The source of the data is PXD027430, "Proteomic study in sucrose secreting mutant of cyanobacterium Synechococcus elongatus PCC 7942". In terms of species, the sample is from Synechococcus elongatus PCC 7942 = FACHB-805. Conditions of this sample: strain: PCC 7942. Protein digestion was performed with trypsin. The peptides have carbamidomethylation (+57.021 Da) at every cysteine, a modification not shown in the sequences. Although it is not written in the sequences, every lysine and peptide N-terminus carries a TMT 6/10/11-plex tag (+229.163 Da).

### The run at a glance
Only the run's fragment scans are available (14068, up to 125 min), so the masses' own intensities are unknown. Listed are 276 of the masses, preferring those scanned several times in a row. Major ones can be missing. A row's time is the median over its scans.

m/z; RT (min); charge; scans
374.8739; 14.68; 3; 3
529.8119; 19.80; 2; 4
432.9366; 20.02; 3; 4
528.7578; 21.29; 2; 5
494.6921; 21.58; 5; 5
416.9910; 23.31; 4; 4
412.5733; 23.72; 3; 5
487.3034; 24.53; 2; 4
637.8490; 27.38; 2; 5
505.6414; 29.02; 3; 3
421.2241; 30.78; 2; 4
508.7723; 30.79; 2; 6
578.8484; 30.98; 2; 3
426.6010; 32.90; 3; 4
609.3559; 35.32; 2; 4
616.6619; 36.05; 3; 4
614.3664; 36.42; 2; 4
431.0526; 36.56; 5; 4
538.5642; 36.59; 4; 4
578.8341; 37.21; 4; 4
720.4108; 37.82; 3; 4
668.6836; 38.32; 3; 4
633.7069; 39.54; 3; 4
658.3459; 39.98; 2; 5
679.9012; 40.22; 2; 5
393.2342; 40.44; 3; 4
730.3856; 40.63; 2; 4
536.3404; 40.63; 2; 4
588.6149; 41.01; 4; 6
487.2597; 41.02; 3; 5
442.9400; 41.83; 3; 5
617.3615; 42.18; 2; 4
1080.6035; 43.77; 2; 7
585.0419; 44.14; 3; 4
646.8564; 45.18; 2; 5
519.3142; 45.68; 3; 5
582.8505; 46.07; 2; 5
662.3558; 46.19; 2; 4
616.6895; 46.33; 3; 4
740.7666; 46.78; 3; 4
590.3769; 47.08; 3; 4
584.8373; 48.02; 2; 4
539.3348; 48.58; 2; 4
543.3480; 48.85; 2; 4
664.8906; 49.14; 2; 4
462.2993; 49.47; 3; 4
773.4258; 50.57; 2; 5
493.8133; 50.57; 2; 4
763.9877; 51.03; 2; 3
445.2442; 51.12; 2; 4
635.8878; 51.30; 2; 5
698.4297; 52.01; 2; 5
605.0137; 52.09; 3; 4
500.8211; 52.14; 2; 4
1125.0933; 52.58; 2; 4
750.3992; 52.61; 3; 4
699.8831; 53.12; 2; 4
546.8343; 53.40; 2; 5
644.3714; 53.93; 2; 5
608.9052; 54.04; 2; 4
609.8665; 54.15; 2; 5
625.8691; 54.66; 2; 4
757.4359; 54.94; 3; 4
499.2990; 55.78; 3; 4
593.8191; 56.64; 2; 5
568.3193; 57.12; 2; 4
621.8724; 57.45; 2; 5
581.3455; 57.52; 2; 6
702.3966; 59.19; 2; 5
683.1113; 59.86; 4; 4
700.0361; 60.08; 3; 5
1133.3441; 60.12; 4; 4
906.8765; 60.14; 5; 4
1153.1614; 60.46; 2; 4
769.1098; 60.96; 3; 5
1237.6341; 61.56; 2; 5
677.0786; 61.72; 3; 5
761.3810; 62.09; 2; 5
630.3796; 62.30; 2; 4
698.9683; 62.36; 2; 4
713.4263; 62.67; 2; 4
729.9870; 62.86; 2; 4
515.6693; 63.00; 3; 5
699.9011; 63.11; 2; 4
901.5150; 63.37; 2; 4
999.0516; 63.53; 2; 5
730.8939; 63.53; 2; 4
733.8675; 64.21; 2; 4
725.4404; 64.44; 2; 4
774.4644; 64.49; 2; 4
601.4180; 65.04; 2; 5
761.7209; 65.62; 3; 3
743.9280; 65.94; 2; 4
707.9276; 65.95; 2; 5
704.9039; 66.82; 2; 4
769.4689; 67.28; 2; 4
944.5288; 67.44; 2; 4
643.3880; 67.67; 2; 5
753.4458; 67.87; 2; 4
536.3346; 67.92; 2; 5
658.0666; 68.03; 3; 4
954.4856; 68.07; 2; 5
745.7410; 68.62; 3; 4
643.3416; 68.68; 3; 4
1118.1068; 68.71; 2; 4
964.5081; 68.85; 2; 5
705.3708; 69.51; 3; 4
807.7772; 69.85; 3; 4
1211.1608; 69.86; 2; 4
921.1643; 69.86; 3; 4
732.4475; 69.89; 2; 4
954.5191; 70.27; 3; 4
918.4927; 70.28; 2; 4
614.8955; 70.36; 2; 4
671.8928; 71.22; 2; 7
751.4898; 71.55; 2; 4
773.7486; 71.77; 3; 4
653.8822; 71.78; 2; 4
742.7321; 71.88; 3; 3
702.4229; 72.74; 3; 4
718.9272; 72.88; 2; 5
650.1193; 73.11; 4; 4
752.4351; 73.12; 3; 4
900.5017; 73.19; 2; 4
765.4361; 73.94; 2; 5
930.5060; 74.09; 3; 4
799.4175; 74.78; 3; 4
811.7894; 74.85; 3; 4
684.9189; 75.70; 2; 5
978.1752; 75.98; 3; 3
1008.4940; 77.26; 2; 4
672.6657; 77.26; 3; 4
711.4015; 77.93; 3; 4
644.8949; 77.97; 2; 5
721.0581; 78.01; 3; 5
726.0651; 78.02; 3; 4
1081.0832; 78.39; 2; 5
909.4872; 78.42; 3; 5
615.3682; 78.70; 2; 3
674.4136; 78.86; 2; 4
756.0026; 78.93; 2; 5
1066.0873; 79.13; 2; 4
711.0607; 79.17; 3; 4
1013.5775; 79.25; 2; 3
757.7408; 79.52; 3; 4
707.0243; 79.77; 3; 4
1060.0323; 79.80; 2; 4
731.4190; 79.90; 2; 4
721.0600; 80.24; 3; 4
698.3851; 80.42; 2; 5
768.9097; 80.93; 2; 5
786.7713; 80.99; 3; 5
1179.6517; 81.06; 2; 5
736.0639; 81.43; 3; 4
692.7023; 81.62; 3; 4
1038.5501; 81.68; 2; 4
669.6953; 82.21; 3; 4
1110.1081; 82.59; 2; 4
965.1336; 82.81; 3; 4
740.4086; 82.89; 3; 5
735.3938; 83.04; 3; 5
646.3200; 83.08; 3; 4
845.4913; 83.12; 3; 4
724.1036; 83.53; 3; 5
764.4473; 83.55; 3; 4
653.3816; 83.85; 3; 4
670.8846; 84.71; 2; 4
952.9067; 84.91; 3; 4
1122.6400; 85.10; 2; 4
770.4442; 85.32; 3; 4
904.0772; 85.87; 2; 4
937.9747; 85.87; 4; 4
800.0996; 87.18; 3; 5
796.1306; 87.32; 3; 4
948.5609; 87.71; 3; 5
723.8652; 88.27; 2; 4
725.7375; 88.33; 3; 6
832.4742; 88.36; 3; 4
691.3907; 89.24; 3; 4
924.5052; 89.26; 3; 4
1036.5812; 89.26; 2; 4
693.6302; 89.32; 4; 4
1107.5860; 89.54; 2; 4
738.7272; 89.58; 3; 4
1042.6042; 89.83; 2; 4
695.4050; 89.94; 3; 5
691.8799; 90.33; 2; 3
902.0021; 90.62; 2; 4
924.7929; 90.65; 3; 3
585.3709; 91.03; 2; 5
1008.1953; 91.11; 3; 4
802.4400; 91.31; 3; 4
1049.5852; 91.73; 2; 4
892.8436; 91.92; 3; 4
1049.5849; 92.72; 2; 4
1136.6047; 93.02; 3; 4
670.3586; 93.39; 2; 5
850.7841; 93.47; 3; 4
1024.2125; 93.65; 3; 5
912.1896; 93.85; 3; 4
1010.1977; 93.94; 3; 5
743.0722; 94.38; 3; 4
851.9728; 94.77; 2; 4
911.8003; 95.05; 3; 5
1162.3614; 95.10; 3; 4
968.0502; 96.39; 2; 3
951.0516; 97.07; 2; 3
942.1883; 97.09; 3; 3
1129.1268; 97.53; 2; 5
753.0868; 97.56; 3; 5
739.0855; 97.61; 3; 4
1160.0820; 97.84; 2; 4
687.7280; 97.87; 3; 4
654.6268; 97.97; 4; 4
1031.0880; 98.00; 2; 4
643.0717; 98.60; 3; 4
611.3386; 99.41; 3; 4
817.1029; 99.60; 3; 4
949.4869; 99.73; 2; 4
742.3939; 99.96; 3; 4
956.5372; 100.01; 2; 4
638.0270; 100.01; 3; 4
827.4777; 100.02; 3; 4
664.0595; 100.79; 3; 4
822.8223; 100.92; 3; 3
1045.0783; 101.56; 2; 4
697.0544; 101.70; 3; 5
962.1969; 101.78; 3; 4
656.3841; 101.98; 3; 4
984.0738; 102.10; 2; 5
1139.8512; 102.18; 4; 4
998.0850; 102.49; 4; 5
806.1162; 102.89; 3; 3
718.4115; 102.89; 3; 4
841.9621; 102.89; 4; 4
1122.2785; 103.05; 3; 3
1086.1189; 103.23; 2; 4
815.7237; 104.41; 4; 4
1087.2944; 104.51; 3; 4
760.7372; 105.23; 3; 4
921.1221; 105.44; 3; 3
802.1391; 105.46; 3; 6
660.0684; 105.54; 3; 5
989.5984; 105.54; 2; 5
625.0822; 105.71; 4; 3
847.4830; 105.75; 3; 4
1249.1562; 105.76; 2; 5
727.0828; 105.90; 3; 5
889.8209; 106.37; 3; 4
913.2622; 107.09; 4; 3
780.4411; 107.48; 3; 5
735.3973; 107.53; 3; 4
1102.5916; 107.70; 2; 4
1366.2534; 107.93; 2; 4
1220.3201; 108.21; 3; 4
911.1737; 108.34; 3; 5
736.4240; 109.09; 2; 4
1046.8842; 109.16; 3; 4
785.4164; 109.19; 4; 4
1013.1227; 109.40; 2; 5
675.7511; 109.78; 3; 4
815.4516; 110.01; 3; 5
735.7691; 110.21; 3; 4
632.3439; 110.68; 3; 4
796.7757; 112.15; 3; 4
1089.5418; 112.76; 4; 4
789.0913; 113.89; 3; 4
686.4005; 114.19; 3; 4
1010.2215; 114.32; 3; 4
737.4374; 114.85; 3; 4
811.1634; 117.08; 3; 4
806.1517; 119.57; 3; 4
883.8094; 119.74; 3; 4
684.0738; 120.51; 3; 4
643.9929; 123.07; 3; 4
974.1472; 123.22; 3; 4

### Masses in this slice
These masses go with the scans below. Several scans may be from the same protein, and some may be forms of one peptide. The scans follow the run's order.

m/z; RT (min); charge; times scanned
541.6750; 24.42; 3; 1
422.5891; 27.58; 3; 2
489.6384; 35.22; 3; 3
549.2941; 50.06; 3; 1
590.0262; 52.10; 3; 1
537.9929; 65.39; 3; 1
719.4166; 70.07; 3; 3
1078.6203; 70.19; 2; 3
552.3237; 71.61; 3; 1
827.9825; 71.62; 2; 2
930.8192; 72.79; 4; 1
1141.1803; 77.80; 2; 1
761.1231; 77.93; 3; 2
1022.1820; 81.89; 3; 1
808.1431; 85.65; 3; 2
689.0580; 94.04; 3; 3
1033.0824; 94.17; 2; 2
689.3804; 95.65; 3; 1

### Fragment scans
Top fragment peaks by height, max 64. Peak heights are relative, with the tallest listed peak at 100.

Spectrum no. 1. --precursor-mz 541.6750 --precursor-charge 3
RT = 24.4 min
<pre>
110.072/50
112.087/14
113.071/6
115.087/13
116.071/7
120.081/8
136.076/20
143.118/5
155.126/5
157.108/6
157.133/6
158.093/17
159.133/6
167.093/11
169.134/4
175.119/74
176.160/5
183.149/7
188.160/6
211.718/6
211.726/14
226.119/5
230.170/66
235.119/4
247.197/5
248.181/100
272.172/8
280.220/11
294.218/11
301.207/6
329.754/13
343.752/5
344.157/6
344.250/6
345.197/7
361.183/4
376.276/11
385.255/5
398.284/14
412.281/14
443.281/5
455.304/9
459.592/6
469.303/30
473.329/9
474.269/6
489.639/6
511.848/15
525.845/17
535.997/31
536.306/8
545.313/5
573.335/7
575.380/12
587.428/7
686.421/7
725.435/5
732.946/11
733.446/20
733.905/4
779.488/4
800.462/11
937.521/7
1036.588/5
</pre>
Ions assigned: 175.119 is y1; 230.170 is intact tag; 110.072 is imm(H); 535.997 is precursor-NH3(3+); 469.303 is b4(2+); 525.845 is b5(2+); 158.093 is y1-NH3; 112.087 is imm(R-NH3); 412.281 is b3(2+); 575.380 is b6(2+); 294.218 is b1(2+); 800.462 is y7; 587.428 is b1; 573.335 is y5; 686.421 is y6; 937.521 is y8; 157.108 is y1-H2O; 344.157 is y3-NH3; 474.269 is y4; 1036.588 is y9; 343.752 is b2(2+); 361.183 is y3
Peptide candidates:
* KVHNLVIGER, confident, 99%
From: Cell shape-determining protein MreB (mreB, Q31RI7)

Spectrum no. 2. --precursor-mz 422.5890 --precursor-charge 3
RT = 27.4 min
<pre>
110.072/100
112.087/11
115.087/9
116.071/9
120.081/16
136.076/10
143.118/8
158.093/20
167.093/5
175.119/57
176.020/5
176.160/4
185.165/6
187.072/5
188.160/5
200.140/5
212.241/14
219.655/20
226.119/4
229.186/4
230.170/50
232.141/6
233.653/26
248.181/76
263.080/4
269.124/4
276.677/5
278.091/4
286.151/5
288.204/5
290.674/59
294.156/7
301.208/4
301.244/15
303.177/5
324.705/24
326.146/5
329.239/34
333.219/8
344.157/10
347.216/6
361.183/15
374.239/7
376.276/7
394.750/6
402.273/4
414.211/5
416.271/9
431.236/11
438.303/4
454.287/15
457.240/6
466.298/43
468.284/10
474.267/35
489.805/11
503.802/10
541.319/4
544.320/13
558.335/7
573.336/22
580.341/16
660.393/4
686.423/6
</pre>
Against scan 1, the neutral mass is about 357.26 Da lighter. The peaks in common include that scan's y1, y3, y4, y5 and y6. Moved by the same mass, divided by the ion's charge: scan 1's b3(2+) to 233.653 (b2(2+) here), b4(2+) to 290.674 (b3(2+) here), b5(2+) to 347.216 (b4(2+) here).
Ions assigned: 110.072 is imm(H); 290.674 is b3(2+); 175.119 is y1; 230.170 is intact tag; 466.298 is b2; 474.267 is y4; 329.239 is b1; 233.653 is b2(2+); 573.336 is y5; 158.093 is y1-NH3; 580.341 is b3; 361.183 is y3; 301.244 is a1; 112.087 is imm(R-NH3); 344.157 is y3-NH3; 686.423 is y6; 457.240 is y4-NH3; 347.216 is b4(2+); 286.151 is y2-H2O; 187.072 is internal-GE; 438.303 is a2
Peptide candidates:
* VHNLVIGER, confident, 99%
From: Cell shape-determining protein MreB (mreB, Q31RI7)

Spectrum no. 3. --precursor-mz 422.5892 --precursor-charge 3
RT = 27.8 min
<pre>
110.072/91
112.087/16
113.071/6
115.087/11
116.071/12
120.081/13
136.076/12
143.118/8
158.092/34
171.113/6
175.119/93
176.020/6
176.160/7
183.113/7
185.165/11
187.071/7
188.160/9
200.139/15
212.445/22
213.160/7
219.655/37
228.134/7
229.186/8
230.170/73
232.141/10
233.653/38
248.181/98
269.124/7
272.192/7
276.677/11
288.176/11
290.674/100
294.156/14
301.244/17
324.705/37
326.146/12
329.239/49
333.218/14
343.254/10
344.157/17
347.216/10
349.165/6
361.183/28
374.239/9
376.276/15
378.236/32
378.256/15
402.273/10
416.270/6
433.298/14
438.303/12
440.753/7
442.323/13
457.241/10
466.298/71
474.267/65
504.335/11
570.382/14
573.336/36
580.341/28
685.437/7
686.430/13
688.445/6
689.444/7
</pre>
Same precursor as scan 2 and at about the same time. Recurring here: that scan's b2(2+), b3, b3(2+), b4(2+), y1, y3, y4 and y5.
Ions assigned: 290.674 is b3(2+); 175.119 is y1; 110.072 is imm(H); 230.170 is intact tag; 466.298 is b2; 474.267 is y4; 329.239 is b1; 233.653 is b2(2+); 573.336 is y5; 158.092 is y1-NH3; 361.183 is y3; 580.341 is b3; 344.157 is y3-NH3; 301.244 is a1; 112.087 is imm(R-NH3); 200.139 is internal-NL-CO; 438.303 is a2; 185.165 is internal-LV-CO; 457.241 is y4-NH3; 347.216 is b4(2+); 143.118 is internal-IG-CO; 213.160 is internal-LV; 228.134 is internal-NL; 187.071 is internal-GE; 171.113 is internal-IG
Peptide candidates:
* VHNLVIGER, confident, 99%
From: Cell shape-determining protein MreB (mreB, Q31RI7)

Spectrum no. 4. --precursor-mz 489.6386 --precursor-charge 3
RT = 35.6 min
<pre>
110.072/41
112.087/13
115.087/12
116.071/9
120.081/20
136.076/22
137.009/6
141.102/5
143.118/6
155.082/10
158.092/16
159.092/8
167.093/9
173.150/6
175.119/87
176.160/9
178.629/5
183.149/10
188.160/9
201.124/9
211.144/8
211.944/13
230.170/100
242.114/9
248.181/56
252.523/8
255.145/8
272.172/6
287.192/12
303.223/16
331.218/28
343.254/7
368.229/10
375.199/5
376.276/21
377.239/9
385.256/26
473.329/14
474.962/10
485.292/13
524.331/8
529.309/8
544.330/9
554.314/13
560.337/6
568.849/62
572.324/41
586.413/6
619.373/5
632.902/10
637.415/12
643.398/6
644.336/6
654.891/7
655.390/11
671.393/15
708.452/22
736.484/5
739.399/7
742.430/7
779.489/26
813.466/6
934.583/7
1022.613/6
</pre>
Ions assigned: 230.170 is intact tag; 175.119 is y1; 568.849 is y11(2+); 572.324 is b4; 331.218 is b1; 779.489 is y7-NH3; 385.256 is y3; 708.452 is y6-NH3; 303.223 is a1; 158.092 is y1-NH3; 671.393 is b5; 112.087 is imm(R-NH3); 485.292 is b3; 554.314 is b4-H2O; 637.415 is y5-NH3; 183.149 is internal-PL-CO; 155.082 is internal-PG; 368.229 is y3-NH3; 544.330 is a4; 242.114 is internal-PGS; 524.331 is y4-NH3; 211.144 is internal-PL; 742.430 is b6; 560.337 is y11-NH3(2+); 813.466 is b7; 1022.613 is y10-NH3; 643.398 is a5
Peptide candidates:
* TPGSVAALRPLR, confident, 99%
From: Cell shape-determining protein MreB (mreB, Q31RI7)

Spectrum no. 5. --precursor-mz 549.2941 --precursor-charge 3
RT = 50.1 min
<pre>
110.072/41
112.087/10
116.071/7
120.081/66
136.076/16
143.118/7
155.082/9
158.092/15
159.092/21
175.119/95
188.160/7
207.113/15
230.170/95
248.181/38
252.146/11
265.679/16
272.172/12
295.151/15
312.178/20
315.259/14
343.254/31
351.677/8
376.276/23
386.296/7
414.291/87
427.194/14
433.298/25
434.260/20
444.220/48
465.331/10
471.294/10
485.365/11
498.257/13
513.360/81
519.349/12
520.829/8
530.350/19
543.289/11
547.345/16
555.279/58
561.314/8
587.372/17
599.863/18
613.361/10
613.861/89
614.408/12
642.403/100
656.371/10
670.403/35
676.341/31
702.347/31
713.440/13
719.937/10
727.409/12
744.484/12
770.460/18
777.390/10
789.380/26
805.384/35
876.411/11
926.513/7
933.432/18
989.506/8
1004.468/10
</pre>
Ions assigned: 642.403 is b4; 175.119 is y1; 230.170 is intact tag; 414.291 is b2; 513.360 is b3; 120.081 is imm(F); 555.279 is y4; 110.072 is imm(H); 343.254 is b1; 702.347 is y5; 789.380 is y6; 159.092 is imm(W); 312.178 is y2; 933.432 is y8; 770.460 is b6; 158.092 is y1-NH3; 295.151 is y2-NH3; 315.259 is a1; 713.440 is b5; 498.257 is y3; 614.408 is a4; 876.411 is y7; 485.365 is a3; 543.289 is precursor-H2O(3+); 112.087 is imm(R-NH3); 1004.468 is y9; 351.677 is y5(2+); 386.296 is a2; 926.513 is b8-H2O
Peptide candidates:
* LAVEAGSSFGWHR, confident, 99%
From: Transketolase (Synpcc7942_0538, Q31QU9)

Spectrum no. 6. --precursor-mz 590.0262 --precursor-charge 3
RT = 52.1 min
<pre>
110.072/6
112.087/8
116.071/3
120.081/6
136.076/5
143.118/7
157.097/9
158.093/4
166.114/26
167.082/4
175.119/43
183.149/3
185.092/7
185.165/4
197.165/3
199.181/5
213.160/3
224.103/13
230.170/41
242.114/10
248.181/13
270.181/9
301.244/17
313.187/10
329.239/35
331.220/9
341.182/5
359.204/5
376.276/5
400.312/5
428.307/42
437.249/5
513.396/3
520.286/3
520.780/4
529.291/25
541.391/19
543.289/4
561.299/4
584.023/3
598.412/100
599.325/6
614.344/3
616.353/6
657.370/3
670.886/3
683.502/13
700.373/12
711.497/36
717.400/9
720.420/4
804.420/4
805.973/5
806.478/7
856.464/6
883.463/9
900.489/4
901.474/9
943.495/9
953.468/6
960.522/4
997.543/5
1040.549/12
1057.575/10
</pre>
Ions assigned: 598.412 is b4; 175.119 is y1; 428.307 is b2; 230.170 is intact tag; 711.497 is b5; 329.239 is b1; 166.114 is y2(2+); 529.291 is y10(2+); 541.391 is b3; 301.244 is a1; 224.103 is internal-PSG-H2O; 683.502 is a5; 1040.549 is y10-NH3; 700.373 is y6-NH3; 1057.575 is y10; 242.114 is internal-PSG; 943.495 is y9-NH3; 270.181 is internal-VIG; 157.097 is internal-GV; 717.400 is y6; 331.220 is y2; 112.087 is imm(R-NH3); 185.092 is internal-PS; 856.464 is y8-NH3; 599.325 is y5-NH3; 616.353 is y5; 400.312 is a2; 437.249 is y8(2+); 359.204 is y6(2+); 341.182 is internal-PSGV; 520.780 is y10-NH3(2+); 720.420 is y14(2+); 158.093 is y1-NH3; 167.082 is internal-PS-H2O; 960.522 is y9; 185.165 is internal-VI-CO; 513.396 is a3; 213.160 is internal-VI; 670.886 is y13(2+); 614.344 is y12(2+); 520.286 is y10-H2O(2+); 584.023 is precursor-H2O(3+)
Peptide candidates:
* VVIGIPSGVTGVERR, confident, 99%
From: Cell shape-determining protein MreB (mreB, Q31RI7)

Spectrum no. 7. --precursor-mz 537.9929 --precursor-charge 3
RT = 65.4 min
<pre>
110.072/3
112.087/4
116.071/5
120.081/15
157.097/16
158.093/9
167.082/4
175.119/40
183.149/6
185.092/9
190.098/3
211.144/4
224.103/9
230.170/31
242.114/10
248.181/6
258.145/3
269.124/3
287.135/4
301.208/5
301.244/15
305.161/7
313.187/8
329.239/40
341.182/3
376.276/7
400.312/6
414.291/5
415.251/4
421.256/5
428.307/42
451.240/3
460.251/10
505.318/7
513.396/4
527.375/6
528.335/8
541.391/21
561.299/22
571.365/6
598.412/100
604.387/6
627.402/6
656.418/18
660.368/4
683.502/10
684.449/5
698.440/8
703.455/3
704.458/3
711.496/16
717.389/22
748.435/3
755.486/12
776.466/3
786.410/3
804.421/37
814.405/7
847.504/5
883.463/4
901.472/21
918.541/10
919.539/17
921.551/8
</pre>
Compared with scan 6, the neutral mass is about 156.10 Da lighter. The peaks in common include that scan's b1, b2, b3, b4, b5 and y1. Moved by the same mass, divided by the ion's charge: that scan's y5 to 460.251 (y4 here), y6 to 561.299 (y5 here), y9 to 804.421 (y8 here), y10 to 901.472 (y9 here), y10(2+) to 451.240 (y9(2+) here).
Ions assigned: 598.412 is b4; 428.307 is b2; 175.119 is y1; 329.239 is b1; 804.421 is y8; 230.170 is intact tag; 717.389 is y7; 561.299 is y5; 541.391 is b3; 901.472 is y9; 157.097 is internal-GV; 711.496 is b5; 301.244 is a1; 683.502 is a5; 460.251 is y4; 242.114 is internal-PSG; 185.092 is internal-PS; 224.103 is internal-PSG-H2O; 158.093 is y1-NH3; 183.149 is internal-IP-CO; 400.312 is a2; 287.135 is y2-NH3; 660.368 is y6; 883.463 is y9-H2O; 112.087 is imm(R-NH3); 211.144 is internal-IP; 513.396 is a3; 167.082 is internal-PS-H2O; 341.182 is internal-PSGV; 786.410 is y8-H2O; 451.240 is y9(2+); 258.145 is internal-GVT
Peptide candidates:
* VVIGIPSGVTGVER, confident, 99%
From: Cell shape-determining protein MreB (mreB, Q31RI7)

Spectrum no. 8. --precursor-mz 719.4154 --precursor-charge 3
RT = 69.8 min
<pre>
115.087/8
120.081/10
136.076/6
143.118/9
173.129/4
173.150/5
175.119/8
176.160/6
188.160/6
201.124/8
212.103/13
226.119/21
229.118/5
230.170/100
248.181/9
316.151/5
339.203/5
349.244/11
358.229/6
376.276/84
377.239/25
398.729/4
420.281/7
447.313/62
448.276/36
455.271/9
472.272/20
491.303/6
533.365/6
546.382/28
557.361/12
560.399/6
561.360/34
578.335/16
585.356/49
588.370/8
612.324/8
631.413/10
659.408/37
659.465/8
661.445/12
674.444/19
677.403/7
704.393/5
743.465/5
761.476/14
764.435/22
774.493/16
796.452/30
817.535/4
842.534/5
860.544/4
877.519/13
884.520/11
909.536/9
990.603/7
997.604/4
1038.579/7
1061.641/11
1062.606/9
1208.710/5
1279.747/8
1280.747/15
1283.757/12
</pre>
Ions assigned: 230.170 is intact tag; 376.276 is y1; 447.313 is y2; 585.356 is b3; 796.452 is b5; 546.382 is y3; 472.272 is b2; 774.493 is y5; 557.361 is a3; 1061.641 is y8; 909.536 is b6; 659.465 is y4; 1038.579 is b7; 358.229 is b1; 316.151 is internal-SID
Peptide candidates:
* QNLPNLEGSSIDIVAK, confident, 99%
From: Transketolase (Synpcc7942_0538, Q31QU9)
Likely interfering peptide: FALLSVSDK, 2+, precursor 719.44. Ions: 448.276 is b2; 491.303 is y2; 561.360 is b3; 578.335 is y3; 674.444 is b4; 677.403 is y4; 761.476 is b5; 764.435 is y5; 860.544 is b6; 877.519 is y6; 990.603 is y7; 1062.606 is b8

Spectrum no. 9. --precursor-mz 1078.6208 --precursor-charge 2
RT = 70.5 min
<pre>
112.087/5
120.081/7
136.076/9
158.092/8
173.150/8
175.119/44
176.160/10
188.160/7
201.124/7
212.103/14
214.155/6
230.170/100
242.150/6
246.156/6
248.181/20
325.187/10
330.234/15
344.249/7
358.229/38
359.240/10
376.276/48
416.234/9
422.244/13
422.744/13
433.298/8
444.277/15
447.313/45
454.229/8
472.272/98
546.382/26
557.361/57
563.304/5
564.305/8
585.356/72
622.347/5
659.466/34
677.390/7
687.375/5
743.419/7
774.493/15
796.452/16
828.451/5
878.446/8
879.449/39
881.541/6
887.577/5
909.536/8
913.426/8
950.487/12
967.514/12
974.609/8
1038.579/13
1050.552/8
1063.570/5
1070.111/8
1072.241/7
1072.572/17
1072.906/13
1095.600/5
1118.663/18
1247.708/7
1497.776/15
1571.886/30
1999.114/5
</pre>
Same neutral mass as scan 8, in a different charge state. The peaks in common include that scan's b5, b6, b7, y1, y2, y3, y4 and y5.
Ions assigned: 230.170 is intact tag; 472.272 is b2; 585.356 is b3; 557.361 is a3; 376.276 is y1; 447.313 is y2; 358.229 is b1; 659.466 is y4; 1571.886 is y13; 546.382 is y3; 1118.663 is y9; 796.452 is b5; 444.277 is a2; 1497.776 is b12; 774.493 is y5; 330.234 is a1; 212.103 is internal-PN; 1038.579 is b7; 325.187 is internal-NLP; 909.536 is b6; 1070.111 is precursor-NH3(2+); 454.229 is internal-PNLE; 974.609 is y7; 1247.708 is y10; 201.124 is internal-SI; 881.541 is a6; 1095.600 is b8; 887.577 is y6
Peptide candidates:
* QNLPNLEGSSIDIVAK, confident, 99%
From: Transketolase (Synpcc7942_0538, Q31QU9)

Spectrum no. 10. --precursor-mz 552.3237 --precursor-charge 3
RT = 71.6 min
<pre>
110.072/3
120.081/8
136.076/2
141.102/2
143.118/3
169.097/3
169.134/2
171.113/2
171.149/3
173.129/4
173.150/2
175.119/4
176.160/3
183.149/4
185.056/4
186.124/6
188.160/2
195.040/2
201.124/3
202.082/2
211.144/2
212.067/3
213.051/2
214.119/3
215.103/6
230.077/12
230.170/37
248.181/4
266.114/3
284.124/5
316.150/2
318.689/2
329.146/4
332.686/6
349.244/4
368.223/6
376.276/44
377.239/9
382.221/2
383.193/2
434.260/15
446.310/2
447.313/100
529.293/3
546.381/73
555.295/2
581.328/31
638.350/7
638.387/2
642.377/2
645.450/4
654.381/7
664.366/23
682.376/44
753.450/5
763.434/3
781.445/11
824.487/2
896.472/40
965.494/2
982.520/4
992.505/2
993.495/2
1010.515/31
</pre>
Ions assigned: 447.313 is y2; 546.381 is y3; 682.376 is b4; 376.276 is y1; 896.472 is b6; 230.170 is intact tag; 581.328 is b3; 1010.515 is b7; 664.366 is b4-H2O; 434.260 is b2; 230.077 is internal-DN; 781.445 is b5; 377.239 is b1; 120.081 is imm(F); 654.381 is a4; 215.103 is internal-VD; 186.124 is internal-NV-CO; 753.450 is a5; 982.520 is a7; 329.146 is internal-VDN; 645.450 is y4; 173.129 is internal-TV-CO; 349.244 is a1; 143.118 is internal-VA-CO; 201.124 is internal-TV; 763.434 is b5-H2O; 214.119 is internal-NV; 993.495 is b7-NH3; 316.150 is internal-TVD; 202.082 is internal-DN-CO; 992.505 is b7-H2O; 171.113 is internal-VA
Peptide candidates:
* FGFTVDNVVAK, confident, 99%
From: Transketolase (Synpcc7942_0538, Q31QU9)

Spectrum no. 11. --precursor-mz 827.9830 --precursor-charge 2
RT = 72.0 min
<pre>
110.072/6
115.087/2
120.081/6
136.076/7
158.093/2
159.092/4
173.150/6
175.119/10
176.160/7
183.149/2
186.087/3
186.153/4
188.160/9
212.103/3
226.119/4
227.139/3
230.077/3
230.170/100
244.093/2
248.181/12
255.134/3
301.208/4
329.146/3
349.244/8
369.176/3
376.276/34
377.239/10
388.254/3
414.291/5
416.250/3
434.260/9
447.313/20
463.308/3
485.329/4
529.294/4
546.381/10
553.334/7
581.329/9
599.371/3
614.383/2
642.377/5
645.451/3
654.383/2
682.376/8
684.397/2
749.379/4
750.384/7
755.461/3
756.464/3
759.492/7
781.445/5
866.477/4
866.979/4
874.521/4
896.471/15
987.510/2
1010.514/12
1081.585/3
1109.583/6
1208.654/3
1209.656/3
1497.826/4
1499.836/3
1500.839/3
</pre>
The same neutral mass as scan 10, in a different charge state and at about the same time. Recurring here: that scan's b4, b5, b6, b7, y1, y2, y3 and y4.
Ions assigned: 230.170 is intact tag; 376.276 is y1; 447.313 is y2; 896.471 is b6; 1010.514 is b7; 546.381 is y3; 377.239 is b1; 434.260 is b2; 581.329 is b3; 682.376 is b4; 349.244 is a1; 759.492 is y5; 553.334 is a3; 120.081 is imm(F); 1109.583 is b8; 781.445 is b5; 874.521 is y6; 416.250 is b2-H2O; 1209.656 is b9 M+1; 645.451 is y4; 1081.585 is a8; 329.146 is internal-VDN; 1208.654 is b9; 654.383 is a4
Peptide candidates:
* FGFTVDNVVAK, confident, 99%
From: Transketolase (Synpcc7942_0538, Q31QU9)

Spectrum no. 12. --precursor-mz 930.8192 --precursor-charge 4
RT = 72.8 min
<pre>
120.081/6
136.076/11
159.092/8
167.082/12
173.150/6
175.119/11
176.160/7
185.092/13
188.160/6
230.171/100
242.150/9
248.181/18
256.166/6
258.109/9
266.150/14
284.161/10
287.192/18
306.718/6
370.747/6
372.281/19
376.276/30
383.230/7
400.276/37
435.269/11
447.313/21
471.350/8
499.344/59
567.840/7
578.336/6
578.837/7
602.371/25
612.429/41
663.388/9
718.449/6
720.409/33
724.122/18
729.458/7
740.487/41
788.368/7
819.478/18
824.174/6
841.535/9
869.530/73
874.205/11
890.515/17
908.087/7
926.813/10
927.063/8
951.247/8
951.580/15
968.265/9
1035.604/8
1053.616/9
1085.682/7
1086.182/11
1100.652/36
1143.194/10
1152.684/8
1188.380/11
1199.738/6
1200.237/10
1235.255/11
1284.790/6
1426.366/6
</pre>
Ions assigned: 230.171 is intact tag; 869.530 is b6; 499.344 is b3; 740.487 is b5; 612.429 is b4; 400.276 is b2; 1100.652 is y9; 720.409 is y5; 376.276 is y1; 447.313 is y2; 372.281 is a2; 724.122 is y14(3+); 819.478 is y6; 287.192 is b1; 890.515 is y7; 951.580 is y21(3+) M+1; 266.150 is internal-PSV-H2O; 185.092 is internal-PS; 167.082 is internal-PS-H2O; 1086.182 is y14(2+) M+1; 1235.255 is y17(2+); 874.205 is b18(3+); 1143.194 is y15(2+); 1200.237 is y16(2+) M+1; 284.161 is internal-PSV; 242.150 is internal-LQ; 258.109 is internal-QE; 841.535 is a6; 1053.616 is b8; 663.388 is y4; 1152.684 is b9; 1035.604 is b8-H2O; 471.350 is a3; 951.247 is y21(3+); 729.458 is y10(2+); 383.230 is internal-PSVV; 1085.682 is y14(2+); 908.087 is y11(2+); 1199.738 is y16(2+); 1284.790 is y18(2+); 1426.366 is y21(2+)
Peptide candidates:
* GIVLQEPSVVAIDQNLKKPLAVGSEAK, confident, 99%
From: Cell shape-determining protein MreB (mreB, Q31RI7)

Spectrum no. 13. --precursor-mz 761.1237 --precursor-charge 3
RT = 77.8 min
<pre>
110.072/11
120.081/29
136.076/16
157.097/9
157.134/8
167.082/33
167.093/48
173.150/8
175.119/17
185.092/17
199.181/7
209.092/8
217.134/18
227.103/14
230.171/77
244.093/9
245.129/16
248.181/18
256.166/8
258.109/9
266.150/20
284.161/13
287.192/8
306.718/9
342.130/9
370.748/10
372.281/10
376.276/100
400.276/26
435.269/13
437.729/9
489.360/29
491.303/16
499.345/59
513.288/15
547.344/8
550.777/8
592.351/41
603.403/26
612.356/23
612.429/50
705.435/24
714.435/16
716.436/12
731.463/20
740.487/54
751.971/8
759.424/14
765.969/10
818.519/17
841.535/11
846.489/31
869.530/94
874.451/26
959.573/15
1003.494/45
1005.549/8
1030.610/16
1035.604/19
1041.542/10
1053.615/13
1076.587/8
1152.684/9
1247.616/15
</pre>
Compared with scan 12, this peptide measures about 1438.90 Da lighter. Shared peaks include scan 12's b2, b3, b4, b5, b6, b8, b9 and y1.
Ions assigned: 376.276 is y1; 869.530 is b6; 230.171 is intact tag; 499.345 is b3; 740.487 is b5; 612.429 is b4; 167.082 is internal-PS-H2O; 846.489 is y5; 489.360 is y2; 603.403 is y3; 400.276 is b2; 266.150 is internal-PSV-H2O; 731.463 is y4; 1035.604 is b8-H2O; 185.092 is internal-PS; 1030.610 is y7; 714.435 is y4-NH3; 959.573 is y6; 227.103 is internal-EP; 284.161 is internal-PSV; 1053.615 is b8; 841.535 is a6; 372.281 is a2; 1152.684 is b9; 244.093 is internal-DQ; 157.097 is internal-PS-CO; 258.109 is internal-QE; 209.092 is internal-EP-H2O; 287.192 is b1
Peptide candidates:
* GIVLQEPSVVAIDQNLK, confident, 99%
From: Cell shape-determining protein MreB (mreB, Q31RI7)

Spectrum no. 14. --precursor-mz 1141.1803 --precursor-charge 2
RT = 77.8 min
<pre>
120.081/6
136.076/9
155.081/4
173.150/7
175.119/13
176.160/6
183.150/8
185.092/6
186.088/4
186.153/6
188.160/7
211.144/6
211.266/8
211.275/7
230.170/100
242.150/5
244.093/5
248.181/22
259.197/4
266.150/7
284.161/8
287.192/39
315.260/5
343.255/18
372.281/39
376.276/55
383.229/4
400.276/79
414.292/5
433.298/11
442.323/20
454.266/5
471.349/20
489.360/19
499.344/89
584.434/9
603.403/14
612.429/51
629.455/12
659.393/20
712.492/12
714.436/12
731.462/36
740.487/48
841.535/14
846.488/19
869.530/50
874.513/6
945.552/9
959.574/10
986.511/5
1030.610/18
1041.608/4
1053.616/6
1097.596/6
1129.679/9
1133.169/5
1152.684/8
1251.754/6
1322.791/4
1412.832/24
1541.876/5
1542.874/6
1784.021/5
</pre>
Same neutral mass as scan 13, at another charge and at about the same time. Shared peaks include scan 13's b9, y1, y2, y3, y4, y5, y6 and y7.
Ions assigned: 230.170 is intact tag; 499.344 is b3; 400.276 is b2; 376.276 is y1; 612.429 is b4; 869.530 is b6; 740.487 is b5; 287.192 is b1; 372.281 is a2; 731.462 is y4; 1412.832 is y11; 471.349 is a3; 846.488 is y5; 489.360 is y2; 1030.610 is y7; 603.403 is y3; 841.535 is a6; 714.436 is y4-NH3; 712.492 is a5; 959.574 is y6; 584.434 is a4; 1129.679 is y8; 284.161 is internal-PSV; 1152.684 is b9; 266.150 is internal-PSV-H2O; 1053.616 is b8; 1542.874 is y12 M+1; 185.092 is internal-PS; 1251.754 is b10; 454.266 is internal-PSVVA; 244.093 is internal-DQ; 242.150 is internal-LQ; 1541.876 is y12; 1322.791 is b11; 259.197 is a1; 383.229 is internal-PSVV
Peptide candidates:
* GIVLQEPSVVAIDQNLK, confident, 99%
From: Cell shape-determining protein MreB (mreB, Q31RI7)

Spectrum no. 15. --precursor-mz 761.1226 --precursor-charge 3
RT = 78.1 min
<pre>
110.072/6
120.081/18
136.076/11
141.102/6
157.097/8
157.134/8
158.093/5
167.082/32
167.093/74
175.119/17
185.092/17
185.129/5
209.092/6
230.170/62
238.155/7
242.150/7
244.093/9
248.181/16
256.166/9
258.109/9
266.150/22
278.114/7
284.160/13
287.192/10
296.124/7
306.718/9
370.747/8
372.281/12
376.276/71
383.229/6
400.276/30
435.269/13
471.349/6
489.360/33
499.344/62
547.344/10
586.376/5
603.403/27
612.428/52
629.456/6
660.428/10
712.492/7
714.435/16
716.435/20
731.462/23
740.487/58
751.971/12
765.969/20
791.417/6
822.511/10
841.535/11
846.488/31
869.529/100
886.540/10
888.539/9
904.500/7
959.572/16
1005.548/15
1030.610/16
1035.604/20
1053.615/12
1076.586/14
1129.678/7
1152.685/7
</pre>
Same neutral mass as scan 14, in a different charge state and at about the same time. The peaks in common include that scan's y1, y2, y3, y4, y5, y6, y7 and y8.
Ions assigned: 869.529 is b6; 376.276 is y1; 499.344 is b3; 230.170 is intact tag; 740.487 is b5; 612.428 is b4; 489.360 is y2; 167.082 is internal-PS-H2O; 846.488 is y5; 400.276 is b2; 603.403 is y3; 731.462 is y4; 266.150 is internal-PSV-H2O; 1035.604 is b8-H2O; 185.092 is internal-PS; 714.435 is y4-NH3; 959.572 is y6; 1030.610 is y7; 284.160 is internal-PSV; 1053.615 is b8; 372.281 is a2; 841.535 is a6; 287.192 is b1; 244.093 is internal-DQ; 258.109 is internal-QE; 157.134 is internal-AI-CO; 157.097 is internal-PS-CO; 1129.678 is y8; 1152.685 is b9; 242.150 is internal-LQ; 712.492 is a5; 471.349 is a3; 383.229 is internal-PSVV; 586.376 is y3-NH3; 185.129 is internal-AI
Peptide candidates:
* GIVLQEPSVVAIDQNLK, confident, 99%
From: Cell shape-determining protein MreB (mreB, Q31RI7)

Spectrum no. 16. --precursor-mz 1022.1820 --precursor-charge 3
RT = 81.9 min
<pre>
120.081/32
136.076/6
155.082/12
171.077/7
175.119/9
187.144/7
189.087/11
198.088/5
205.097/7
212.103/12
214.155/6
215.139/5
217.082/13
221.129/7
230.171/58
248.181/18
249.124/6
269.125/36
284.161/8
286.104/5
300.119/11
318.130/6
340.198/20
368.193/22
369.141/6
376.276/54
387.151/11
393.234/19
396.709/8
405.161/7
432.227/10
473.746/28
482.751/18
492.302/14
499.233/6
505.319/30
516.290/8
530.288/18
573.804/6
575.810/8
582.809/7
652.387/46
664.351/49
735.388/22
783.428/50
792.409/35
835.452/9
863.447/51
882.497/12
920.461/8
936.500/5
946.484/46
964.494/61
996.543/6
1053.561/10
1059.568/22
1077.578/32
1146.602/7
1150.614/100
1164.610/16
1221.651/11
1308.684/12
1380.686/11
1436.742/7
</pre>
Ions assigned: 1150.614 is y8; 964.494 is b8; 230.171 is intact tag; 376.276 is y1; 863.447 is b7; 783.428 is y4; 664.351 is b4; 652.387 is y3; 946.484 is b8-H2O; 269.125 is internal-PGN; 792.409 is b6; 1077.578 is b9; 120.081 is imm(F); 505.319 is y2; 1059.568 is b9-H2O; 368.193 is internal-PGNV; 735.388 is b5; 393.234 is b1; 1164.610 is b10; 492.302 is b2; 217.082 is internal-TD; 1308.684 is y10; 882.497 is y5; 155.082 is internal-PG; 1380.686 is b12; 189.087 is internal-ST; 300.119 is internal-TDT-H2O; 1221.651 is y9; 1053.561 is y7; 835.452 is a7; 575.810 is y8(2+); 171.077 is internal-ST-H2O; 205.097 is internal-FG; 221.129 is internal-TF-CO; 1436.742 is y12; 1146.602 is b10-H2O; 405.161 is internal-STDT; 187.144 is internal-TI-CO; 249.124 is internal-TF; 136.076 is imm(Y); 996.543 is y6; 499.233 is internal-PGNVM; 318.130 is internal-TDT; 215.139 is internal-TI; 936.500 is a8
Peptide candidates:
* YVGDAGATISTDTFGASAPGNVMFEK, confident, 99%
From: Transketolase (Synpcc7942_0538, Q31QU9)

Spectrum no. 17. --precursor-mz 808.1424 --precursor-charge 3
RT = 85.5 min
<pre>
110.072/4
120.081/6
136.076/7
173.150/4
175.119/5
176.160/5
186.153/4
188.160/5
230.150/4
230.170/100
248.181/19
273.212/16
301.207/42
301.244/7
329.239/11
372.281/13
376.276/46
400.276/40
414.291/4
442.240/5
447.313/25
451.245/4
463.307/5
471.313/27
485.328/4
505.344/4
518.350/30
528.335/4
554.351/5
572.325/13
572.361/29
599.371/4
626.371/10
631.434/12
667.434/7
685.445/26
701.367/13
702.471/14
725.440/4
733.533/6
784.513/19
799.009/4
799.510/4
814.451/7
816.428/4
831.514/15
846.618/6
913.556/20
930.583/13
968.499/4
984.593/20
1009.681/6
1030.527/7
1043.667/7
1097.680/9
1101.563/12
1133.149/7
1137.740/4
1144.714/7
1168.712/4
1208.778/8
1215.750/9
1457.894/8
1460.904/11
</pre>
Ions assigned: 230.170 is intact tag; 376.276 is y1; 400.276 is b2; 701.367 is b5; 572.325 is b4; 372.281 is a2; 1101.563 is b9; 329.239 is b1; 1208.778 is y6; 301.244 is a1; 136.076 is imm(Y); 1030.527 is b8; 814.451 is b6; 1009.681 is y4; 733.533 is y2; 846.618 is y3; 1137.740 is y5; 505.344 is y4(2+)
Peptide candidates:
* VAGDELSEAIAQYLKK, confident, 99%
From: Cell shape-determining protein MreB (mreB, Q31RI7)

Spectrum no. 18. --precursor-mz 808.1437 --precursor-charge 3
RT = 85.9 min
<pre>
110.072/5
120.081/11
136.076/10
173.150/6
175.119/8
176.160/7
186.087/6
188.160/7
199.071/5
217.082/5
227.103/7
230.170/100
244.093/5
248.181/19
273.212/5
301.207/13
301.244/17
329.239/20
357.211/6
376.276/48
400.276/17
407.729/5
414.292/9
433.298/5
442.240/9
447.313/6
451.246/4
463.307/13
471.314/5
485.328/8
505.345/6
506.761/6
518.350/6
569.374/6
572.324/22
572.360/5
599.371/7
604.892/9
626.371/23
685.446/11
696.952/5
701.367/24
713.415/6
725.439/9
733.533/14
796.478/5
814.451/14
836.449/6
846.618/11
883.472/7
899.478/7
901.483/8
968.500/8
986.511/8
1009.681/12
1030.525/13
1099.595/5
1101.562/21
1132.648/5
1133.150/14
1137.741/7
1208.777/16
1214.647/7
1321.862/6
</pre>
Same precursor as scan 17 and at about the same time. Recurring here: scan 17's b9, y1, y2, y3, y4, y4(2+), y5 and y6.
Ions assigned: 230.170 is intact tag; 376.276 is y1; 701.367 is b5; 572.324 is b4; 1101.562 is b9; 329.239 is b1; 301.244 is a1; 400.276 is b2; 1208.777 is y6; 733.533 is y2; 814.451 is b6; 1030.525 is b8; 1009.681 is y4; 846.618 is y3; 136.076 is imm(Y); 604.892 is y6(2+); 901.483 is b7; 883.472 is b7-H2O; 1137.741 is y5; 1214.647 is b10; 505.345 is y4(2+); 569.374 is y5(2+); 1321.862 is y7; 217.082 is internal-SE; 244.093 is internal-AGD; 199.071 is internal-SE-H2O; 796.478 is y10-NH3(2+); 696.952 is y8(2+)
Peptide candidates:
* VAGDELSEAIAQYLKK, confident, 99%
From: Cell shape-determining protein MreB (mreB, Q31RI7)

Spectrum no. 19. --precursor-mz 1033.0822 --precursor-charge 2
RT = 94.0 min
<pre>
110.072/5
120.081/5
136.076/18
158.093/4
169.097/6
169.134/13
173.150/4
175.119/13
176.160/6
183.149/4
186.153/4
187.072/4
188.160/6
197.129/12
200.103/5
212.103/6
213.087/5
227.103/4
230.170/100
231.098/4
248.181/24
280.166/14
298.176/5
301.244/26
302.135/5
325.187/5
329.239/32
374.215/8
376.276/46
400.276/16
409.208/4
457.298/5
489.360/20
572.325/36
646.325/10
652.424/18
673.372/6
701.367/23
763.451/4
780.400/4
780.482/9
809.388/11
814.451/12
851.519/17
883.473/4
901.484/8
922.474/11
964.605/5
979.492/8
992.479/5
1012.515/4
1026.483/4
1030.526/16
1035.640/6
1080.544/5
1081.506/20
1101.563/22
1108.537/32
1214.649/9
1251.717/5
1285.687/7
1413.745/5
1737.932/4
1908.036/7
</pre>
Against scan 17, the neutral mass is about 357.26 Da lighter. The peaks in common include scan 17's b1, b2, b4, b5, b6, b8, b9 and y1. Moved by the same mass: that scan's y3 to 489.360 (y2 here), y4 to 652.424 (y3 here), y5 to 780.482 (y4 here), y6 to 851.519 (y5 here).
Ions assigned: 230.170 is intact tag; 376.276 is y1; 572.325 is b4; 329.239 is b1; 301.244 is a1; 701.367 is b5; 1101.563 is b9; 489.360 is y2; 652.424 is y3; 136.076 is imm(Y); 851.519 is y5; 1030.526 is b8; 400.276 is b2; 814.451 is b6; 780.482 is y4; 1214.649 is b10; 901.484 is b7; 1285.687 is b11; 673.372 is a5; 1035.640 is y7; 1413.745 is b12; 1251.717 is y9; 200.103 is internal-AQ; 964.605 is y6; 457.298 is b3; 1012.515 is b8-H2O; 883.473 is b7-H2O; 763.451 is y4-NH3
Peptide candidates:
* VAGDELSEAIAQYLK, confident, 99%
From: Cell shape-determining protein MreB (mreB, Q31RI7)

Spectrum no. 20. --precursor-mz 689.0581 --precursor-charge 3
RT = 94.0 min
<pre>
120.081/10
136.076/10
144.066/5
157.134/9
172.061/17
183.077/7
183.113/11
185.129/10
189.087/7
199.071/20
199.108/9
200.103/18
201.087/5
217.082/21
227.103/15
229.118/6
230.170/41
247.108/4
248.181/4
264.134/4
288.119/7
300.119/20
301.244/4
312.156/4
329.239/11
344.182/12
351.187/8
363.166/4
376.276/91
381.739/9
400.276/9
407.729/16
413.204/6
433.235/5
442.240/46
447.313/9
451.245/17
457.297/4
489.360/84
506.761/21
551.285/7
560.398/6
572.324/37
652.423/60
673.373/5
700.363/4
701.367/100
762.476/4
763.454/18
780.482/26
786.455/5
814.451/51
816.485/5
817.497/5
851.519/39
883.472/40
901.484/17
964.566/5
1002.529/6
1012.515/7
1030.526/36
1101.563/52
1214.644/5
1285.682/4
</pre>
The same neutral mass as scan 19, at another charge and at about the same time. Shared peaks include scan 19's b9, b10, b11, y1, y2, y3, y4 and y5.
Ions assigned: 701.367 is b5; 376.276 is y1; 489.360 is y2; 652.423 is y3; 1101.563 is b9; 814.451 is b6; 230.170 is intact tag; 883.472 is b7-H2O; 851.519 is y5; 572.324 is b4; 1030.526 is b8; 780.482 is y4; 217.082 is internal-SE; 199.071 is internal-SE-H2O; 200.103 is internal-AQ; 763.454 is y4-NH3; 901.484 is b7; 329.239 is b1; 136.076 is imm(Y); 185.129 is internal-AI; 400.276 is b2; 157.134 is internal-AI-CO; 288.119 is internal-SEA; 183.077 is internal-EA-H2O; 189.087 is internal-SE-CO; 1012.515 is b8-H2O; 1002.529 is a8; 673.373 is a5; 201.087 is internal-EA; 1214.644 is b10; 786.455 is a6; 762.476 is y4-H2O; 363.166 is internal-AQY; 457.297 is b3; 301.244 is a1; 1285.682 is b11
Peptide candidates:
* VAGDELSEAIAQYLK, confident, 99%
From: Cell shape-determining protein MreB (mreB, Q31RI7)

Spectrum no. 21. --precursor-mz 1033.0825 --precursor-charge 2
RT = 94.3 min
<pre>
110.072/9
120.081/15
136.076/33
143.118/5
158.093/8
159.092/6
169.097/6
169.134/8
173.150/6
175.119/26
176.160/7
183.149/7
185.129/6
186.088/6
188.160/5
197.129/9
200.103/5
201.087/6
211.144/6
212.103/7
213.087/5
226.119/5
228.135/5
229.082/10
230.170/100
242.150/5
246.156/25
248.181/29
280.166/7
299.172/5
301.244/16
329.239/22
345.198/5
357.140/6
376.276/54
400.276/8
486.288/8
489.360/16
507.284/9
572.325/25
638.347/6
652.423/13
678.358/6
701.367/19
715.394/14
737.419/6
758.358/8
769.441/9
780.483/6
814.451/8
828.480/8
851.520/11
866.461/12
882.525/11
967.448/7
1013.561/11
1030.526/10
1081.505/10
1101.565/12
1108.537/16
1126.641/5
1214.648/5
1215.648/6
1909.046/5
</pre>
The same precursor as scan 19 and at about the same time. Shared peaks include that scan's b8, b9, b10, y1, y2, y3, y4 and y5.
Ions assigned: 230.170 is intact tag; 376.276 is y1; 136.076 is imm(Y); 572.325 is b4; 329.239 is b1; 701.367 is b5; 301.244 is a1; 489.360 is y2; 652.423 is y3; 1101.565 is b9; 851.520 is y5; 1030.526 is b8; 400.276 is b2; 814.451 is b6; 780.483 is y4; 1215.648 is b10 M+1; 1214.648 is b10
Peptide candidates:
* VAGDELSEAIAQYLK, confident, 99%
From: Cell shape-determining protein MreB (mreB, Q31RI7)

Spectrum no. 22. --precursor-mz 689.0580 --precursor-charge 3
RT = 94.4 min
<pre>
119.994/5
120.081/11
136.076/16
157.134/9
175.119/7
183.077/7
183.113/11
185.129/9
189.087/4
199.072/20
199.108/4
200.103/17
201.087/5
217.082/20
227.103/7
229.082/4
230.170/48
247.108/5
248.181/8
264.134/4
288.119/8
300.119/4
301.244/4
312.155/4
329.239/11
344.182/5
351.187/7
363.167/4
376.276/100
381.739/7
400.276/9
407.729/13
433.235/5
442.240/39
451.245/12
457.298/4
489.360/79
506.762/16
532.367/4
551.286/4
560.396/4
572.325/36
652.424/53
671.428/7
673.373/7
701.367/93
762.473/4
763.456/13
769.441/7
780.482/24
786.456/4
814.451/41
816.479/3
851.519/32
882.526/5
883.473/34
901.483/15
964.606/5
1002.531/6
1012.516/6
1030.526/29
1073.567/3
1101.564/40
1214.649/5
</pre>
The same precursor as scan 20 and at about the same time. Shared peaks include that scan's b8, b9, b10, y1, y2, y3, y4 and y5.
Ions assigned: 376.276 is y1; 701.367 is b5; 489.360 is y2; 652.424 is y3; 230.170 is intact tag; 814.451 is b6; 1101.564 is b9; 572.325 is b4; 883.473 is b7-H2O; 851.519 is y5; 1030.526 is b8; 780.482 is y4; 199.072 is internal-SE-H2O; 217.082 is internal-SE; 200.103 is internal-AQ; 136.076 is imm(Y); 901.483 is b7; 763.456 is y4-NH3; 329.239 is b1; 185.129 is internal-AI; 400.276 is b2; 157.134 is internal-AI-CO; 288.119 is internal-SEA; 183.077 is internal-EA-H2O; 673.373 is a5; 1002.531 is a8; 1012.516 is b8-H2O; 201.087 is internal-EA; 964.606 is y6; 1214.649 is b10; 762.473 is y4-H2O; 301.244 is a1; 786.456 is a6; 457.298 is b3; 189.087 is internal-SE-CO; 363.167 is internal-AQY; 1073.567 is a9
Peptide candidates:
* VAGDELSEAIAQYLK, confident, 99%
From: Cell shape-determining protein MreB (mreB, Q31RI7)

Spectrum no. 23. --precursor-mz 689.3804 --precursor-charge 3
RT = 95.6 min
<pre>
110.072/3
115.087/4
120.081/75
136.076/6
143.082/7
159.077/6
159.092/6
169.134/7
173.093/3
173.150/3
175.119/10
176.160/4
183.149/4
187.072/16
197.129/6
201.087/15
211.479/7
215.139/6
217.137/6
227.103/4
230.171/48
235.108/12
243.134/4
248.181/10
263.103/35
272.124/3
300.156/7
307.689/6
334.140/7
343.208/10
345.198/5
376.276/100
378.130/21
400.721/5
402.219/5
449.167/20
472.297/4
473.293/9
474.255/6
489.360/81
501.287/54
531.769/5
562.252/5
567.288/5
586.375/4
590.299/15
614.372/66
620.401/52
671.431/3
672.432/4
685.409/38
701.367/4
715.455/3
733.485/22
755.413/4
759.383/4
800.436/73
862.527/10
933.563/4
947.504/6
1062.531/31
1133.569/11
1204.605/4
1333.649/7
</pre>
Ions assigned: 376.276 is y1; 489.360 is y2; 120.081 is imm(F); 800.436 is b6; 614.372 is b4; 501.287 is b3; 620.401 is y3; 230.171 is intact tag; 685.409 is b5; 263.103 is internal-DF; 1062.531 is b8; 733.485 is y4; 378.130 is internal-DFD; 449.167 is internal-ADFD; 187.072 is internal-AD; 201.087 is internal-AE; 235.108 is internal-DF-CO; 1133.569 is b9; 862.527 is y5; 473.293 is a3; 334.140 is internal-ADF; 1333.649 is b11; 300.156 is internal-IAD; 143.082 is internal-AA; 215.139 is internal-EL-CO; 159.077 is internal-AD-CO; 947.504 is b7; 345.198 is b1; 402.219 is b2; 115.087 is internal-AA-CO; 586.375 is a4; 1204.605 is b10; 243.134 is internal-EL; 933.563 is y6; 272.124 is internal-AAE; 173.093 is internal-AE-CO
Peptide candidates:
* DGVIADFDAAELMLK, confident, 99%
From: Cell shape-determining protein MreB (mreB, Q31RI7)

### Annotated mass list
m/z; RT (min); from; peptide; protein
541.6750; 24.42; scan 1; KVHNLVIGER; mreB
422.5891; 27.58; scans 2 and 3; VHNLVIGER; mreB
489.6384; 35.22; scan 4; TPGSVAALRPLR; mreB
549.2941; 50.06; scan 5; LAVEAGSSFGWHR; Transketolase (Q31QU9)
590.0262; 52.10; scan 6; VVIGIPSGVTGVERR; mreB
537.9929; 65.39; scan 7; VVIGIPSGVTGVER; mreB
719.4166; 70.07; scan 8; QNLPNLEGSSIDIVAK; Transketolase (Q31QU9)
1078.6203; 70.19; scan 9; QNLPNLEGSSIDIVAK; Transketolase (Q31QU9)
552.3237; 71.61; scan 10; FGFTVDNVVAK; Transketolase (Q31QU9)
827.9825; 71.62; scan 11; FGFTVDNVVAK; Transketolase (Q31QU9)
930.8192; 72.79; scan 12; GIVLQEPSVVAIDQNLKKPLAVGSEAK; mreB
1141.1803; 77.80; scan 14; GIVLQEPSVVAIDQNLK; mreB
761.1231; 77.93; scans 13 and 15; GIVLQEPSVVAIDQNLK; mreB
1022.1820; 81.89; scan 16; YVGDAGATISTDTFGASAPGNVMFEK; Transketolase (Q31QU9)
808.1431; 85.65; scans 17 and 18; VAGDELSEAIAQYLKK; mreB
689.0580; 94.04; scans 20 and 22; VAGDELSEAIAQYLK; mreB
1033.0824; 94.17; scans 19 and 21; VAGDELSEAIAQYLK; mreB
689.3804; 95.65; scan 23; DGVIADFDAAELMLK; mreB

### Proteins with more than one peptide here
- Scans 1, 2, 3, 4, 6, 7, 12, 13, 14, 15, 17, 18, 19, 20, 21, 22 and 23: 10 peptides of Cell shape-determining protein MreB (mreB, Q31RI7). These scans cover residues 30-56, 62-88, 104-118 and 183-207 of its 345 residues.
- Scans 5, 8, 9, 10, 11 and 16: 4 peptides of Transketolase (Synpcc7942_0538, Q31QU9). These scans cover residues 527-542 and 613-662 of its 668 residues.